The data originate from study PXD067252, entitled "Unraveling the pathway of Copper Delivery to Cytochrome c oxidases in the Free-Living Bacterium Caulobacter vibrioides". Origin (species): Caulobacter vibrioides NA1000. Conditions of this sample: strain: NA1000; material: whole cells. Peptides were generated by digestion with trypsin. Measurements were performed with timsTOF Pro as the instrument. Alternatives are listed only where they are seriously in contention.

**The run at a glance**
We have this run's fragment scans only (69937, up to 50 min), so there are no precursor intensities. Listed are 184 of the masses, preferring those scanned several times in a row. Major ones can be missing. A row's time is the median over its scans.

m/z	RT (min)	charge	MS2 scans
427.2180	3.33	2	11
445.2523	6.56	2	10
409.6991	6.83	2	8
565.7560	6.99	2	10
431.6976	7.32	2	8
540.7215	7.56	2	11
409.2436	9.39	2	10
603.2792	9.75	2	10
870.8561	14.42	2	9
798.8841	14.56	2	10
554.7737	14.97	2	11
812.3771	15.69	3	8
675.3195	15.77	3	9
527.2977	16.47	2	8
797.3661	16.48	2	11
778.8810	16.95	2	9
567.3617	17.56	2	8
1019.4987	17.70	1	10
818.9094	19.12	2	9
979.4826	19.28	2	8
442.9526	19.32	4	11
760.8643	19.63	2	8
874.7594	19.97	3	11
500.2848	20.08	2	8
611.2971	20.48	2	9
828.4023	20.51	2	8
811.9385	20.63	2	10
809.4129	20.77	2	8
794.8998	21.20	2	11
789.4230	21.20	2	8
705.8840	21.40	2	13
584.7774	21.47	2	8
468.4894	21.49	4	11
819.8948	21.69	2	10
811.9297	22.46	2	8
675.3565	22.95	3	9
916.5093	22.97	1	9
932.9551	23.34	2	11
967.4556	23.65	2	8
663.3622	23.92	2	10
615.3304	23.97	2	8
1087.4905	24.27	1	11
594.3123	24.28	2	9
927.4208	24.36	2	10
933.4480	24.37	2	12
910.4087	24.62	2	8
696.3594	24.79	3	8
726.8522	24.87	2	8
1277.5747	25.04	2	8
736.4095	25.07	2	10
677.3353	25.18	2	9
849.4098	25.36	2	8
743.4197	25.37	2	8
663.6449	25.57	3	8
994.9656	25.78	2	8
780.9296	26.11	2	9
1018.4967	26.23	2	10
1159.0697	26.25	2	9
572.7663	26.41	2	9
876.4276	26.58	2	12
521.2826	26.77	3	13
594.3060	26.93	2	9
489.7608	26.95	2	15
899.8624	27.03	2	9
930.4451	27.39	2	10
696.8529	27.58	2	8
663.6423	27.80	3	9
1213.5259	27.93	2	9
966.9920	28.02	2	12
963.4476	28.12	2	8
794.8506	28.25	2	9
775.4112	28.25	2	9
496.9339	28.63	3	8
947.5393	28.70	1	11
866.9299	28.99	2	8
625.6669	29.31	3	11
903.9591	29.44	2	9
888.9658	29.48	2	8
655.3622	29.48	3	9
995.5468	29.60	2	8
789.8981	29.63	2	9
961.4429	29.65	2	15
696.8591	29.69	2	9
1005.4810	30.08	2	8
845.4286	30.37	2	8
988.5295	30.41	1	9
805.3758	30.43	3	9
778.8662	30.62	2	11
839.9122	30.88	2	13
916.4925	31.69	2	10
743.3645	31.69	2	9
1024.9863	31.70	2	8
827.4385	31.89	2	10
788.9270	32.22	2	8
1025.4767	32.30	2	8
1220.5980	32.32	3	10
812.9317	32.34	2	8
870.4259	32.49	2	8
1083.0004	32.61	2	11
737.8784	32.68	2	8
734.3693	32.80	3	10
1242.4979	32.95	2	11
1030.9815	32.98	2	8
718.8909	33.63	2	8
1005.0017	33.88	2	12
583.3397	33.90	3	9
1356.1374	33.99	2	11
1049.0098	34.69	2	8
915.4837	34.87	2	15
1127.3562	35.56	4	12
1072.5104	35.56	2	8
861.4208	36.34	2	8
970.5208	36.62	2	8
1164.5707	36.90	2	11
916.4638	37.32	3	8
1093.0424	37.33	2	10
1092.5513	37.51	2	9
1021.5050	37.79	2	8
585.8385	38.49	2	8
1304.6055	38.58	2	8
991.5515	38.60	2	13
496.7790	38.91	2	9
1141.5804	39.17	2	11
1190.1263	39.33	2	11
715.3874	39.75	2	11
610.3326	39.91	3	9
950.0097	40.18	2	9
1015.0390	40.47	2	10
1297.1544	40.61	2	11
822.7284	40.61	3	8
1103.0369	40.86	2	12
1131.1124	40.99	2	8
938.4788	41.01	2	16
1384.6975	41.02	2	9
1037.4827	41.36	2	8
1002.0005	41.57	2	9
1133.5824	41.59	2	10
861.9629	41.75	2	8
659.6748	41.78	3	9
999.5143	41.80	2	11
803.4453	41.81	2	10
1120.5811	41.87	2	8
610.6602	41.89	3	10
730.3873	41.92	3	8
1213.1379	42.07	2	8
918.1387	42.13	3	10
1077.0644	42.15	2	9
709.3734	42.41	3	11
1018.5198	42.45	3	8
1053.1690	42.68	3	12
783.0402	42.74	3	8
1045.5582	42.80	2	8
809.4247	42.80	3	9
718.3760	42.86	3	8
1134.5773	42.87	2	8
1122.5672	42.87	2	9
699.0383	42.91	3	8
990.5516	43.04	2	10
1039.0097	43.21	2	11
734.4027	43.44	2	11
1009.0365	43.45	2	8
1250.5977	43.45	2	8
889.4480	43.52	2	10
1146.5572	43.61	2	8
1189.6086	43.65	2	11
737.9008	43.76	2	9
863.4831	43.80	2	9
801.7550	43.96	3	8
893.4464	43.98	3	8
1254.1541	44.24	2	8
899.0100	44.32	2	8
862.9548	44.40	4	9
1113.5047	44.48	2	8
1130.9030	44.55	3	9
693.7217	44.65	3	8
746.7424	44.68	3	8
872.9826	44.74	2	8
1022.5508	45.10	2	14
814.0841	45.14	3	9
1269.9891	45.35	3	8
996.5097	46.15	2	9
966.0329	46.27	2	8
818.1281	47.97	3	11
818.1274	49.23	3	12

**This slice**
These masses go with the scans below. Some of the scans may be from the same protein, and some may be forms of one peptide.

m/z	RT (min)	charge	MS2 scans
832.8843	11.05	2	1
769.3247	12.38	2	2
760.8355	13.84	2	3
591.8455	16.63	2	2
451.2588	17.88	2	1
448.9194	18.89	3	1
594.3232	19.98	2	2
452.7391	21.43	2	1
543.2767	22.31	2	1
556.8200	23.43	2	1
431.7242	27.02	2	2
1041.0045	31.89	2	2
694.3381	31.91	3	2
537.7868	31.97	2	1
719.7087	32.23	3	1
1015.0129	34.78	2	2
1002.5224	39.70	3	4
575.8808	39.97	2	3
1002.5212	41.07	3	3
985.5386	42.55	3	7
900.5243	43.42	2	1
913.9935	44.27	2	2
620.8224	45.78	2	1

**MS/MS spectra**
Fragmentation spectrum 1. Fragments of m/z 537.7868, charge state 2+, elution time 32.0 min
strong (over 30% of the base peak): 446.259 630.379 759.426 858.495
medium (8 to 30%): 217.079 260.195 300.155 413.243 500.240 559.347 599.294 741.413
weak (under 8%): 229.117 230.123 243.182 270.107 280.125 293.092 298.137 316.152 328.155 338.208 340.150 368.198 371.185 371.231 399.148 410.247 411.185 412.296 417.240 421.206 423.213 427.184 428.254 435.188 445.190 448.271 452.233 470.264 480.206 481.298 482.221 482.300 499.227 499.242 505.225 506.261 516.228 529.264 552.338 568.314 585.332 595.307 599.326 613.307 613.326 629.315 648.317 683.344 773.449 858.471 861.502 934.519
Best match: SEVEAIADLK [99%]
Ion assignments: 260.195 (y2 +LK), 446.259 (y4 +AD), 559.347 (y5 +I), 630.379 (y6 +A), 759.426 (y7 +E), 858.495 (y8 +V), 217.079 (b2 +SE), 316.152 (b3 +V), 445.190 (b4 +E), 516.228 (b5 +A), 629.315 (b6 +I), 428.254 (y4-H2O), 741.413 (y7-H2O), 298.137 (b3-H2O), 427.184 (b4-H2O), 529.264 (prec-NH3++), 229.117 (internal EV), 300.155 (internal VEA)

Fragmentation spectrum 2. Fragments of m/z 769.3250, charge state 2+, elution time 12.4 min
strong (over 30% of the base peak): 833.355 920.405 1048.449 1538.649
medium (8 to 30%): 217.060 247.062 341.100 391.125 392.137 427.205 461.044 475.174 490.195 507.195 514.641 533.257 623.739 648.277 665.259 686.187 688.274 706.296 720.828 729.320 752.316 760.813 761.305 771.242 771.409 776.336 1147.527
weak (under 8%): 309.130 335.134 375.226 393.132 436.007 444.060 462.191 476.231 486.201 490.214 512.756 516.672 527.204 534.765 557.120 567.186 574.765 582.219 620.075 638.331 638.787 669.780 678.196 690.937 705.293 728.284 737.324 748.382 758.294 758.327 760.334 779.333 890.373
Best match: M[+15.9949]NEVQSGQN[+0.9840]GEEAK [99%]
Ion assignments: 476.231 (y4), 533.257 (y5 +G), 648.277 (y6 +N[+0.9840]), 776.336 (y7 +Q), 833.355 (y8 +G), 920.405 (y9 +S), 1048.449 (y10 +Q), 1147.527 (y11 +V), 638.787 (y12++ +E), 391.125 (b3 +M[+15.9949]NE), 490.195 (b4 +V), 705.293 (b6 +QS), 890.373 (b8 +GQ), 758.327 (y7-H2O), 688.274 (b6-NH3), 737.324 (prec-CH4SO++), 760.334 (prec-H2O++), 760.813 (prec-NH3++)

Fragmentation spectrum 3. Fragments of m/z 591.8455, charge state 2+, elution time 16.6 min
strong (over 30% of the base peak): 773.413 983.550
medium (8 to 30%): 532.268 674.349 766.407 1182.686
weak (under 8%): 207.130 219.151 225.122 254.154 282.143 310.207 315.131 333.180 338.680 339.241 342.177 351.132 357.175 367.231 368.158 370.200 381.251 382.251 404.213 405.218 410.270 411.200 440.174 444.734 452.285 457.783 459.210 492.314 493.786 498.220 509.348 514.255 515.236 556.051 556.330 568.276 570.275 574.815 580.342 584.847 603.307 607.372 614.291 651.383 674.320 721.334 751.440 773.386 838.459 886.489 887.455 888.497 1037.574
Best match: AKPIVAAQADAK [99%]
Ion assignments: 333.180 (y3 +DAK), 404.213 (y4 +A), 532.268 (y5 +Q), 603.307 (y6 +A), 674.349 (y7 +A), 773.413 (y8 +V), 886.489 (y9 +I), 983.550 (y10 +P), 556.330 (y11++ +K), 410.270 (b4), 509.348 (b5 +V), 514.255 (y5-H2O), 515.236 (y5-NH3), 492.314 (b5-NH3), 1182.686 (prec), 315.131 (internal QAD), 342.177 (internal AAQA), 381.251 (internal PIVA), 452.285 (internal PIVAA), 580.342 (internal PIVAAQ)

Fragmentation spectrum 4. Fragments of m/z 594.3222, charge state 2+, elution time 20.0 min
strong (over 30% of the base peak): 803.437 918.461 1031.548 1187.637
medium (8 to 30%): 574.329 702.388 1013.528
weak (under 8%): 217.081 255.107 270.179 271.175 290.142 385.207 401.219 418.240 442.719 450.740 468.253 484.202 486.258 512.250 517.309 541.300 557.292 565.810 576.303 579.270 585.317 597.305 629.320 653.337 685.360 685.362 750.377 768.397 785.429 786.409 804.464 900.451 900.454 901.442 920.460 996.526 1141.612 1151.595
Best match: GVLDTQGVKDR [99%]
Ion assignments: 290.142 (y2 +DR), 418.240 (y3 +K), 517.309 (y4 +V), 574.329 (y5 +G), 702.388 (y6 +Q), 803.437 (y7 +T), 918.461 (y8 +D), 1031.548 (y9 +L), 565.810 (y10++ +V), 270.179 (b3 +GVL), 385.207 (b4 +D), 486.258 (b5 +T), 1013.528 (b10), 401.219 (y3-NH3), 685.362 (y6-NH3), 785.429 (y7-H2O), 786.409 (y7-NH3), 900.454 (y8-H2O), 901.442 (y8-NH3), 557.292 (y10-NH3++), 585.317 (prec-H2O++), 1187.637 (prec), 217.081 (internal DT)

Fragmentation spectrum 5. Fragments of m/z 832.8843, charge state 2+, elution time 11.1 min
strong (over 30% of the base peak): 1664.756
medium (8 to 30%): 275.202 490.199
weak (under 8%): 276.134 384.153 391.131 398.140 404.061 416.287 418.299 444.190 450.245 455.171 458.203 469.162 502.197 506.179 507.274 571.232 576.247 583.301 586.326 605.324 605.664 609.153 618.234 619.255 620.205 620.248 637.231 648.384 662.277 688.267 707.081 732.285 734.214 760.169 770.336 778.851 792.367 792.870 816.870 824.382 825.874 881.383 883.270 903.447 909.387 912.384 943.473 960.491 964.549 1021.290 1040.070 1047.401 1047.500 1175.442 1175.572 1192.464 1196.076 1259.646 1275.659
Against scan 2, this peptide measures about 127.12 Da heavier. Recurring here: scan 2's b3 and b4. Moved by the same mass: that scan's y7 to 903.447 (y8 here), y8 to 960.491 (y9 here), y9 to 1047.500 (y10 here), y10 to 1175.572 (y11 here).
Best match: M[+15.9949]NEVQSGQNGEEAKK [90%]
Ion assignments: 903.447 (y8), 960.491 (y9 +G), 1047.500 (y10 +S), 1175.572 (y11 +Q), 391.131 (b3 +M[+15.9949]NE), 490.199 (b4 +V), 586.326 (y5-H2O), 688.267 (b6-NH3), 824.382 (prec-NH3++), 1664.756 (prec)

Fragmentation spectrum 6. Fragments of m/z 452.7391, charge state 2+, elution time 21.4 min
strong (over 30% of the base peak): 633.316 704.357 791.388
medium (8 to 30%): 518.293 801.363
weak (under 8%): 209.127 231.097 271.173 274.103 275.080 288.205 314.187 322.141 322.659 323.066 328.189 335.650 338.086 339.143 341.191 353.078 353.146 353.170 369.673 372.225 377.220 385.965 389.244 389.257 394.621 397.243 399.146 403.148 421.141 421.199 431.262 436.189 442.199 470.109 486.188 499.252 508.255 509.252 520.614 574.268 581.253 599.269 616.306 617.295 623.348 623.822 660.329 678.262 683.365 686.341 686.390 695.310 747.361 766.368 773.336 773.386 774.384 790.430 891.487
Best match: LSADETLR [99%]
Ion assignments: 288.205 (y2 +LR), 389.257 (y3 +T), 518.293 (y4 +E), 633.316 (y5 +D), 704.357 (y6 +A), 791.388 (y7 +S), 271.173 (y2-NH3), 372.225 (y3-NH3), 686.341 (y6-H2O), 773.386 (y7-H2O), 599.269 (b6-H2O), 231.097 (internal ET), 274.103 (internal SAD), 403.148 (internal SADE)

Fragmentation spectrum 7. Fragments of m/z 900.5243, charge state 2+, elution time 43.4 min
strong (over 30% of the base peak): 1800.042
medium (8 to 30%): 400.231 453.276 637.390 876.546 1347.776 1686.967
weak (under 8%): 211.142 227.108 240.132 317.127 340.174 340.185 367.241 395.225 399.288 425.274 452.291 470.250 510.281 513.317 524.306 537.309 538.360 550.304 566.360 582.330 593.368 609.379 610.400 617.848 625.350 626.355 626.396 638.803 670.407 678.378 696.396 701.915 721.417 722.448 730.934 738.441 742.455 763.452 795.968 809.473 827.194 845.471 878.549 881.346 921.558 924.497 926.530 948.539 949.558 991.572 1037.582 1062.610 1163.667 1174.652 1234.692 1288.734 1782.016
Best match: LPELLATADIHLLPQR [99%]
Ion assignments: 400.231 (y3 +PQR), 513.317 (y4 +L), 626.396 (y5 +L), 763.452 (y6 +H), 876.546 (y7 +I), 991.572 (y8 +D), 1062.610 (y9 +A), 1163.667 (y10 +T), 582.330 (y10++), 1234.692 (y11 +A), 617.848 (y11++), 1347.776 (y12 +L), 730.934 (y13++ +L), 1686.967 (y15 +PE), 211.142 (b2 +LP), 340.185 (b3 +E), 453.276 (b4 +L), 566.360 (b5 +L), 637.390 (b6 +A), 738.441 (b7 +T), 809.473 (b8 +A), 924.497 (b9 +D), 1037.582 (b10 +I), 1174.652 (b11 +H), 609.379 (y5-NH3), 425.274 (a4), 538.360 (a5), 1800.042 (prec), 524.306 (internal PELLA)

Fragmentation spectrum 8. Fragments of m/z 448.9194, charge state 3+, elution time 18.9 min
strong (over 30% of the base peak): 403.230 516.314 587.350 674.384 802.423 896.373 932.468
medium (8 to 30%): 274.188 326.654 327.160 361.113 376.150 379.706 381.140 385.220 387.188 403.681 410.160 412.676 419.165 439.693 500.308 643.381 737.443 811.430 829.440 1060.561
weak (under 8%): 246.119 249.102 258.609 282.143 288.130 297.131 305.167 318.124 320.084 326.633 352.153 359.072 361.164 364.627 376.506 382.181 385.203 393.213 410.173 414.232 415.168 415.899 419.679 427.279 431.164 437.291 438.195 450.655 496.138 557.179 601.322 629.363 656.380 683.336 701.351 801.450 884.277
Best match: KGVKEESALEVR [99%]
Ion assignments: 274.188 (y2 +VR), 403.230 (y3 +E), 516.314 (y4 +L), 587.350 (y5 +A), 674.384 (y6 +S), 932.468 (y8 +EE), 1060.561 (y9 +K), 379.706 (b7++), 829.440 (b8 +A), 385.220 (y3-H2O), 393.213 (y7-H2O++), 811.430 (b8-H2O), 801.450 (a8), 387.188 (internal KEE), 414.232 (internal GVKE)

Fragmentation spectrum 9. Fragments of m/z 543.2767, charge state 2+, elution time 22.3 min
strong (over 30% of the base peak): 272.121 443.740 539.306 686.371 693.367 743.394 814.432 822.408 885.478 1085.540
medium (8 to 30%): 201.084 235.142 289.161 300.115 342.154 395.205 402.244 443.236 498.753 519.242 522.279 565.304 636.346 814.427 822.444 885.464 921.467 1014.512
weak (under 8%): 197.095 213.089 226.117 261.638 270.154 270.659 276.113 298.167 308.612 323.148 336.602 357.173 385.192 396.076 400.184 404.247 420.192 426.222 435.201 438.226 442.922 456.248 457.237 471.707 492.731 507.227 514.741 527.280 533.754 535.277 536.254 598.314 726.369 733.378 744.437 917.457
Best match: AEAAGFHLNR [99%]
Ion assignments: 289.161 (y2 +NR), 402.244 (y3 +L), 539.306 (y4 +H), 686.371 (y5 +F), 743.394 (y6 +G), 814.432 (y7 +A), 885.464 (y8 +A), 443.236 (y8++), 1014.512 (y9 +E), 201.084 (b2 +AE), 272.121 (b3 +A), 400.184 (b5 +AG), 522.279 (y4-NH3), 726.369 (y6-NH3), 498.753 (y9-H2O++), 1085.540 (prec), 342.154 (internal GFH)

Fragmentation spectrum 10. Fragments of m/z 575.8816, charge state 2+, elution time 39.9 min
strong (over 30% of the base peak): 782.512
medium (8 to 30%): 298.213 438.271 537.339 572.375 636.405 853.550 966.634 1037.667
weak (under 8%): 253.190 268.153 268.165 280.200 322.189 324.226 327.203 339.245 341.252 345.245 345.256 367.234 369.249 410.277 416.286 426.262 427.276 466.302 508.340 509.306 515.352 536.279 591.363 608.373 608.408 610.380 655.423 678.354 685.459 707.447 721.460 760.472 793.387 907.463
Best match: IALAPIGVAVVK [99%]
Ion assignments: 345.245 (y3 +VVK), 416.286 (y4 +A), 515.352 (y5 +V), 572.375 (y6 +G), 685.459 (y7 +I), 782.512 (y8 +P), 853.550 (y9 +A), 427.276 (y9++), 966.634 (y10 +L), 1037.667 (y11 +A), 298.213 (b3 +IAL), 369.249 (b4 +A), 466.302 (b5 +P), 636.405 (b7 +IG), 280.200 (b3-H2O), 341.252 (a4), 608.408 (a7), 268.165 (internal PIG), 327.203 (internal GVAV), 367.234 (internal PIGV), 438.271 (internal PIGVA), 537.339 (internal PIGVAV)

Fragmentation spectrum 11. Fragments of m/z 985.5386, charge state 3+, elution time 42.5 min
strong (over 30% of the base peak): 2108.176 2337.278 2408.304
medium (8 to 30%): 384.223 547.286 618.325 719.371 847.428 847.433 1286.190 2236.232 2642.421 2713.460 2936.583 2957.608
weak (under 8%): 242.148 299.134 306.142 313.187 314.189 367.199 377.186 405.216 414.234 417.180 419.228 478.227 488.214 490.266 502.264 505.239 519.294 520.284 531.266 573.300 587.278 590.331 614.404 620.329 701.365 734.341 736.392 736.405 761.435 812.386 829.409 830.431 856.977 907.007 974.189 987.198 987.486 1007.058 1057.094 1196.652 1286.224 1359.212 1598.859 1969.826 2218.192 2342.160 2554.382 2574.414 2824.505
Best match: LQAAYATQPVTVLPISVDRDSDLNLVR [90%]
Ion assignments: 614.404 (y5), 1598.859 (y14), 2108.176 (y19), 2236.232 (y20 +Q), 2337.278 (y21 +T), 2408.304 (y22 +A), 1286.190 (y23++ +Y), 2642.421 (y24 +A), 2713.460 (y25 +A), 242.148 (b2 +LQ), 313.187 (b3 +A), 384.223 (b4 +A), 547.286 (b5 +Y), 618.325 (b6 +A), 719.371 (b7 +T), 847.433 (b8 +Q), 2218.192 (y20-H2O), 2554.382 (y23-NH3), 2824.505 (y26-NH3), 367.199 (b4-NH3), 701.365 (b7-H2O), 829.409 (b8-H2O), 519.294 (a5), 590.331 (a6)

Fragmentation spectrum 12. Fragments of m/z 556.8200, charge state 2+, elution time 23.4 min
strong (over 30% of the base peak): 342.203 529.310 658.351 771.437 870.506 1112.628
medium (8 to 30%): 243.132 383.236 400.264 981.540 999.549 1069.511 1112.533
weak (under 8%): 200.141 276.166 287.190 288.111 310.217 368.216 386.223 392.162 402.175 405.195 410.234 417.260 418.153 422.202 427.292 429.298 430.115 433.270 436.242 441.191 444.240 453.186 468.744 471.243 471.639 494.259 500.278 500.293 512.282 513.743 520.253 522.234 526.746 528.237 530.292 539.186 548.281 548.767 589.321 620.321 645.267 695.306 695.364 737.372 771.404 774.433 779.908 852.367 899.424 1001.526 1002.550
Best match: IEVLEEPKR [99%]
Ion assignments: 400.264 (y3 +PKR), 529.310 (y4 +E), 658.351 (y5 +E), 771.437 (y6 +L), 386.223 (y6++), 870.506 (y7 +V), 999.549 (y8 +E), 500.278 (y8++), 243.132 (b2 +IE), 342.203 (b3 +V), 512.282 (y4-NH3), 981.540 (y8-H2O), 695.364 (b6-H2O), 1112.628 (prec), 471.243 (internal EVLE)

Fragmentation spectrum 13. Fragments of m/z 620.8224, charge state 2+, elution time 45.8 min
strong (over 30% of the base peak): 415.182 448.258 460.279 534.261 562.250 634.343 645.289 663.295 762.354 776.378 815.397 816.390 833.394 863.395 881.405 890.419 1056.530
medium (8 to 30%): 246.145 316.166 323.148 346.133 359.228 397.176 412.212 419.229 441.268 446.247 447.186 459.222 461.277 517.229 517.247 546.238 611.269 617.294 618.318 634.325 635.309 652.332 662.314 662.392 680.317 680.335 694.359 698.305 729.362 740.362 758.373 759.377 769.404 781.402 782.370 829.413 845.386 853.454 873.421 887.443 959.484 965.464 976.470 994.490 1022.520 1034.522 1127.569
Best match: IAGFAFWPFGK [90%]
Ion assignments: 448.258 (y4), 634.343 (y5 +W), 781.402 (y6 +F), 1056.530 (y9 +GFA), 1127.569 (y10 +A)

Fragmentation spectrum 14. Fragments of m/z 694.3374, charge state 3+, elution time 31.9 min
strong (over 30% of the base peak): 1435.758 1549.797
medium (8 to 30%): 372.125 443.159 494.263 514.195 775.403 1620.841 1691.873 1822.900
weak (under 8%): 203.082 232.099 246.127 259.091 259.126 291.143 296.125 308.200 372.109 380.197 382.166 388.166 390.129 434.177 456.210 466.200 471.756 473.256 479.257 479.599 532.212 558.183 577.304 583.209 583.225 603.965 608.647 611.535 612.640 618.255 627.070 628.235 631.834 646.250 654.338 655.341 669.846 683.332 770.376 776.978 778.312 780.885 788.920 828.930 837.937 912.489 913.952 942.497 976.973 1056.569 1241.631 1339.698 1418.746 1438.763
Best match: EEMAANPPLVTYRDPSYK [90%]
Ion assignments: 494.263 (y4), 1241.631 (y10), 669.846 (y11++ +P), 1435.758 (y12 +P), 1549.797 (y13 +N), 775.403 (y13++), 1620.841 (y14 +A), 1691.873 (y15 +A), 1822.900 (y16 +M), 259.091 (b2 +EE), 390.129 (b3 +M), 532.212 (b5 +AA), 646.250 (b6 +N), 456.210 (y7-NH3++), 1418.746 (y12-NH3), 837.937 (y15-NH3++), 372.125 (b3-H2O), 443.159 (b4-H2O), 514.195 (b5-H2O), 628.235 (b6-H2O), 618.255 (a6), 388.166 (internal MAAN)

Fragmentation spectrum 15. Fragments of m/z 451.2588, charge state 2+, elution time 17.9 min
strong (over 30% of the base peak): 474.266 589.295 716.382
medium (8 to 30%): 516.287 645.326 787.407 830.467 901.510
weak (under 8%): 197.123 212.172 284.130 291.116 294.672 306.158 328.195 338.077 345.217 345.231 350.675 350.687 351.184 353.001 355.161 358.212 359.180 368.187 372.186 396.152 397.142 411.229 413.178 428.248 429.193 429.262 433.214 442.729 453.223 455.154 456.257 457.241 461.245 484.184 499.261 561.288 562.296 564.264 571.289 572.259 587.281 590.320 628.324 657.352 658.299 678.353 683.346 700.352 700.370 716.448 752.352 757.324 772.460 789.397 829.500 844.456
Best match: ALKDEIGR [95%]
Ion assignments: 345.231 (y3 +IGR), 474.266 (y4 +E), 589.295 (y5 +D), 830.467 (y7 +LK), 428.248 (b4), 328.195 (y3-NH3), 456.257 (y4-H2O), 457.241 (y4-NH3), 571.289 (y5-H2O), 572.259 (y5-NH3), 700.370 (y6-NH3), 350.687 (y6-NH3++), 411.229 (b4-NH3), 901.510 (prec)

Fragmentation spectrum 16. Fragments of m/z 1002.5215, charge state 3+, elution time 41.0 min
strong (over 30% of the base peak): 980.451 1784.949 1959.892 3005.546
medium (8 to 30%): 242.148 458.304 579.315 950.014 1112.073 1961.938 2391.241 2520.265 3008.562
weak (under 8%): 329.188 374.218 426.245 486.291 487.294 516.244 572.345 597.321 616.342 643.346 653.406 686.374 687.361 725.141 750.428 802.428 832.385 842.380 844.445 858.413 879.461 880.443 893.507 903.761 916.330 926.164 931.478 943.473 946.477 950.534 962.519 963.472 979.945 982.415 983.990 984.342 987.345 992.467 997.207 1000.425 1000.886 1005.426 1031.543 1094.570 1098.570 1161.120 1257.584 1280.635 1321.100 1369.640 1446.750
Best match: LTTGIEAVC[+57.0215]YIPGEGHNLQEHSVVLIR [90%]
Ion assignments: 844.445 (y15++), 1784.949 (y16 +P), 2391.241 (y21), 2520.265 (y22 +E), 1446.750 (y26++), 486.291 (b5), 686.374 (b7 +EA), 963.472 (b18++), 597.321 (b6-H2O), 3005.546 (prec)

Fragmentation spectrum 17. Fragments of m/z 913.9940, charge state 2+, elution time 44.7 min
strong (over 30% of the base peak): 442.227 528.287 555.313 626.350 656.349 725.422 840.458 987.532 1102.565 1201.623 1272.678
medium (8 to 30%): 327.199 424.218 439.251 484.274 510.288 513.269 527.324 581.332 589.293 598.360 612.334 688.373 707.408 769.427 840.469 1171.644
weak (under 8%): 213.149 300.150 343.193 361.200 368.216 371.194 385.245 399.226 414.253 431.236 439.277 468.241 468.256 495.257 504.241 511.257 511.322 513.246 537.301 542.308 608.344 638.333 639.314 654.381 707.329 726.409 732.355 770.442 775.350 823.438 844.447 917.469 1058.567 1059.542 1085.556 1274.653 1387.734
Best match: AALADLAVDFAIQPAANR [99%]
Ion assignments: 431.236 (y4), 528.287 (y5 +P), 656.349 (y6 +Q), 769.427 (y7 +I), 840.469 (y8 +A), 1102.565 (y10 +DF), 1201.623 (y11 +V), 1272.678 (y12 +A), 327.199 (b4), 442.227 (b5 +D), 555.313 (b6 +L), 626.350 (b7 +A), 725.422 (b8 +V), 840.458 (b9 +D), 987.532 (b10 +F), 1058.567 (b11 +A), 1171.644 (b12 +I), 511.257 (y5-NH3), 639.314 (y6-NH3), 823.438 (y8-NH3), 1085.556 (y10-NH3), 424.218 (b5-H2O), 537.301 (b6-H2O), 608.344 (b7-H2O), 707.408 (b8-H2O), 598.360 (a7), 371.194 (internal ALAD), 399.226 (internal DLAV)

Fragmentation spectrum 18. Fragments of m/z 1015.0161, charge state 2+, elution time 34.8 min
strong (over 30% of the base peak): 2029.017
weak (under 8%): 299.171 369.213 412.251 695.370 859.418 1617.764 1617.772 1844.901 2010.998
Best match: ALNIPADHSVALYSGNMAGK [60%]
Ion assignments: 1617.772 (y16), 1844.901 (y18 +NI), 299.171 (b3 +ALN), 412.251 (b4 +I), 695.370 (b7 +PAD), 2029.017 (prec)

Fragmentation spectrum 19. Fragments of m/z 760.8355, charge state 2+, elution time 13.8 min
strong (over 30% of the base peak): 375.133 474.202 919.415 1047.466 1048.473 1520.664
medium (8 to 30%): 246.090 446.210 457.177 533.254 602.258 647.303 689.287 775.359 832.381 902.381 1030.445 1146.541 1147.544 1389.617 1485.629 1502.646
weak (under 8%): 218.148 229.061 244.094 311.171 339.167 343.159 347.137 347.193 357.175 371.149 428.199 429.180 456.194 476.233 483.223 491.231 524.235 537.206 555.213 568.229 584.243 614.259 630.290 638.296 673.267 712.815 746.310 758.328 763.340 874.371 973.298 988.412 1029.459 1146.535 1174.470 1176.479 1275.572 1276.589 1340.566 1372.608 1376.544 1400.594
Best match: MNEVQSGQNGEEAK [99%]
Ion assignments: 218.148 (y2 +AK), 347.193 (y3 +E), 476.233 (y4 +E), 533.254 (y5 +G), 647.303 (y6 +N), 775.359 (y7 +Q), 832.381 (y8 +G), 919.415 (y9 +S), 1047.466 (y10 +Q), 524.235 (y10++), 1146.541 (y11 +V), 1275.572 (y12 +E), 638.296 (y12++), 1389.617 (y13 +N), 246.090 (b2 +MN), 375.133 (b3 +E), 474.202 (b4 +V), 602.258 (b5 +Q), 689.287 (b6 +S), 746.310 (b7 +G), 874.371 (b8 +Q), 988.412 (b9 +N), 1174.470 (b11 +GE), 758.328 (y7-NH3), 902.381 (y9-NH3), 1029.459 (y10-H2O), 1030.445 (y10-NH3), 1372.608 (y13-NH3), 229.061 (b2-NH3), 456.194 (b4-H2O), 457.177 (b4-NH3), 584.243 (b5-H2O), 347.137 (a3), 1520.664 (prec), 244.094 (internal NE), 339.167 (internal EVQ-H2O), 343.159 (internal NEV), 357.175 (internal EVQ)

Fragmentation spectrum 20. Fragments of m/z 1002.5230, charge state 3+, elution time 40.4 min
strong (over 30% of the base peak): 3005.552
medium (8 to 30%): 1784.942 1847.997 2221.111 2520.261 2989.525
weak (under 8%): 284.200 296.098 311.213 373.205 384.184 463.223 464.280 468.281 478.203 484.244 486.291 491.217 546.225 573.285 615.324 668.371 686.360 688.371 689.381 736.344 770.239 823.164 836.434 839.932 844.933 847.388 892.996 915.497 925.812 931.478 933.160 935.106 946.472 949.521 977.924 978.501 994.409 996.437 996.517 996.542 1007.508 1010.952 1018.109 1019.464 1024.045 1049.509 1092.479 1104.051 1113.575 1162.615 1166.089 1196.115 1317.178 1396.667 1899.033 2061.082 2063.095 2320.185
The same precursor as scan 16. The peaks in common include that scan's b5, y16 and y22.
Best match: LTTGIEAVC[+57.0215]YIPGEGHNLQEHSVVLIR [90%]
Ion assignments: 1784.942 (y16), 949.521 (y17++ +I), 2061.082 (y18 +Y), 2221.111 (y19 +C[+57.0215]), 2320.185 (y20 +V), 1196.115 (y21++ +A), 2520.261 (y22 +E), 1317.178 (y23++ +I), 373.205 (b4), 486.291 (b5 +I), 468.281 (b5-H2O), 996.517 (prec-H2O+++), 3005.552 (prec), 478.203 (internal PGEGH)

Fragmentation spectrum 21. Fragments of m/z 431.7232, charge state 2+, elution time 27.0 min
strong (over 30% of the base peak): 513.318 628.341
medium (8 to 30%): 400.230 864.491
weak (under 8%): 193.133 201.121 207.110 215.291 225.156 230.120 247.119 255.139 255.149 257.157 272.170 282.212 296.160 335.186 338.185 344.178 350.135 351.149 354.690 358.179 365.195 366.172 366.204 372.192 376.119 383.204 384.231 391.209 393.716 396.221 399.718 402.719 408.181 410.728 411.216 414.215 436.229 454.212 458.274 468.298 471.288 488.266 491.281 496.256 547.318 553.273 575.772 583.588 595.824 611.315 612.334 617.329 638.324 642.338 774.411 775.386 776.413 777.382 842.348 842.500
Best match: SFDLQPR [95%]
Ion assignments: 272.170 (y2 +PR), 400.230 (y3 +Q), 513.318 (y4 +L), 257.157 (y4++), 628.341 (y5 +D), 350.135 (b3 +SFD), 255.149 (y2-NH3), 383.204 (y3-NH3), 611.315 (y5-NH3), 207.110 (a2)

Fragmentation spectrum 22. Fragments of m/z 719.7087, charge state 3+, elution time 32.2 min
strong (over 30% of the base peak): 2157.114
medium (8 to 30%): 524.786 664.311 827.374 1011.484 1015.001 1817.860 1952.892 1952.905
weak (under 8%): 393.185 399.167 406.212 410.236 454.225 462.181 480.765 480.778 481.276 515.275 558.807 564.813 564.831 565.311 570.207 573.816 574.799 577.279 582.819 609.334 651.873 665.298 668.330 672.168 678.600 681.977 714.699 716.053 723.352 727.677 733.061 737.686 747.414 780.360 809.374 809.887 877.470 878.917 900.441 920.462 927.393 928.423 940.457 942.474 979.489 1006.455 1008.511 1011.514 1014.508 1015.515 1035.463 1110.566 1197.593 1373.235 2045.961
Best match: KALNIPADHSVALYSGNMAGK [99%]
Ion assignments: 406.212 (y4), 577.279 (y6 +GN), 664.311 (y7 +S), 827.374 (y8 +Y), 940.457 (y9 +L), 1011.484 (y10 +A), 1110.566 (y11 +V), 1197.593 (y12 +S), 809.374 (y16++), 979.489 (y19++ +LNI), 1015.001 (y20++ +A), 480.765 (b9++), 573.816 (b11++ +SV), 609.334 (b12++ +A), 747.414 (b14++ +LY), 410.236 (b4-NH3), 515.275 (b10-H2O++), 564.813 (b11-H2O++), 565.311 (b11-NH3++), 2157.114 (prec)

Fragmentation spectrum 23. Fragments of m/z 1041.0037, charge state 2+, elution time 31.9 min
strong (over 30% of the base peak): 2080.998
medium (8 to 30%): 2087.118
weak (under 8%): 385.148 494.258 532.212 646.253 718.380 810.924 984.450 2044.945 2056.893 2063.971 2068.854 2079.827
The same neutral mass as scan 14, at another charge and at about the same time. Recurring here: that scan's b5, b6 and y4.
Best match: EEMAANPPLVTYRDPSYK [60%]
Ion assignments: 494.258 (y4), 718.380 (y12++), 810.924 (y14++ +AN), 532.212 (b5), 646.253 (b6 +N), 2080.998 (prec)

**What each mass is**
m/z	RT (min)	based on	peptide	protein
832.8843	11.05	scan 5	M[+15.9949]NEVQSGQNGEEAKK	Thiol:disulfide interchange protein tlpA (A0A0H3CAB2)
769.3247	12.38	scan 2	M[+15.9949]NEVQSGQN[+0.9840]GEEAK	Thiol:disulfide interchange protein tlpA (A0A0H3CAB2)
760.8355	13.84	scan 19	MNEVQSGQNGEEAK	Thiol:disulfide interchange protein tlpA (A0A0H3CAB2)
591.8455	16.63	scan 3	AKPIVAAQADAK	Phosphoserine phosphatase (A0A0H3C974)
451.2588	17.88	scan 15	ALKDEIGR	Conserved coiled-coil domain protein (A0A0H3CBH5)
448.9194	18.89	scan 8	KGVKEESALEVR	GT1/WbuB-like N-acetyl-L-fucosamine transferase (A0A0H3IZA3)
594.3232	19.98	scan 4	GVLDTQGVKDR	rpsL
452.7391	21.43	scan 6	LSADETLR	GT1/WbuB-like N-acetyl-L-fucosamine transferase (A0A0H3IZA3)
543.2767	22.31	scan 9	AEAAGFHLNR	Phosphoserine phosphatase (A0A0H3C974)
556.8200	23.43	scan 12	IEVLEEPKR	Cytochrome p450 (A0A0H3C2M5)
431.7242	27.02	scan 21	SFDLQPR	Thiol:disulfide interchange protein tlpA (A0A0H3CAB2)
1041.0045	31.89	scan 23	EEMAANPPLVTYRDPSYK (uncertain)	Thiol:disulfide interchange protein tlpA (A0A0H3CAB2), if the peptide is right
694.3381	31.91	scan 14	EEMAANPPLVTYRDPSYK	Thiol:disulfide interchange protein tlpA (A0A0H3CAB2)
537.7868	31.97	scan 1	SEVEAIADLK	ABC transporter ATP-binding protein (A0A0H3C8Z9)
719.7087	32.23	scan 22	KALNIPADHSVALYSGNMAGK	GT1/WbuB-like N-acetyl-L-fucosamine transferase (A0A0H3IZA3)
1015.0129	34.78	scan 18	ALNIPADHSVALYSGNMAGK (uncertain)	GT1/WbuB-like N-acetyl-L-fucosamine transferase (A0A0H3IZA3), if the peptide is right
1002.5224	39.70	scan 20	LTTGIEAVC[+57.0215]YIPGEGHNLQEHSVVLIR	rpsL
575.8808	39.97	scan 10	IALAPIGVAVVK	Inner membrane protein YccF (A0A0H3CBF4)
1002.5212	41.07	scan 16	LTTGIEAVC[+57.0215]YIPGEGHNLQEHSVVLIR	rpsL
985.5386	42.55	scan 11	LQAAYATQPVTVLPISVDRDSDLNLVR	Thiol:disulfide interchange protein tlpA (A0A0H3CAB2)
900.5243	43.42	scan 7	LPELLATADIHLLPQR	GT1/WbuB-like N-acetyl-L-fucosamine transferase (A0A0H3IZA3)
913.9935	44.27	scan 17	AALADLAVDFAIQPAANR	Phosphoserine phosphatase (A0A0H3C974)
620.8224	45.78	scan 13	IAGFAFWPFGK	Inner membrane protein YccF (A0A0H3CBF4)

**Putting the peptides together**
- Scans 2, 5, 11, 14, 19 and 21: 5 peptides of Thiol:disulfide interchange protein tlpA (CCNA_02293, A0A0H3CAB2). These scans cover residues 1-15, 116-160 and 162-168 of its 210 residues. Scan 23 may belong here too.
- Scans 3, 9 and 17: 3 peptides of Phosphoserine phosphatase (CCNA_02182, A0A0H3C974). These scans cover residues 58-75, 183-192 and 259-270 of its 292 residues.
- Scans 4, 16 and 20: 2 peptides of Small ribosomal subunit protein uS12 (rpsL, B8H416). These scans cover residues 57-83 and 100-110 of its 123 residues.
- Scans 6, 7, 8 and 22: 4 peptides of GT1/WbuB-like N-acetyl-L-fucosamine transferase (CCNA_03998, A0A0H3IZA3). These scans cover residues 203-214, 234-254, 309-324 and 382-389 of its 422 residues. Scan 18 may belong here too.
- Scans 10 and 13: 2 peptides of Inner membrane protein YccF (CCNA_02196, A0A0H3CBF4). These scans cover residues 45-55 and 120-131 of its 132 residues.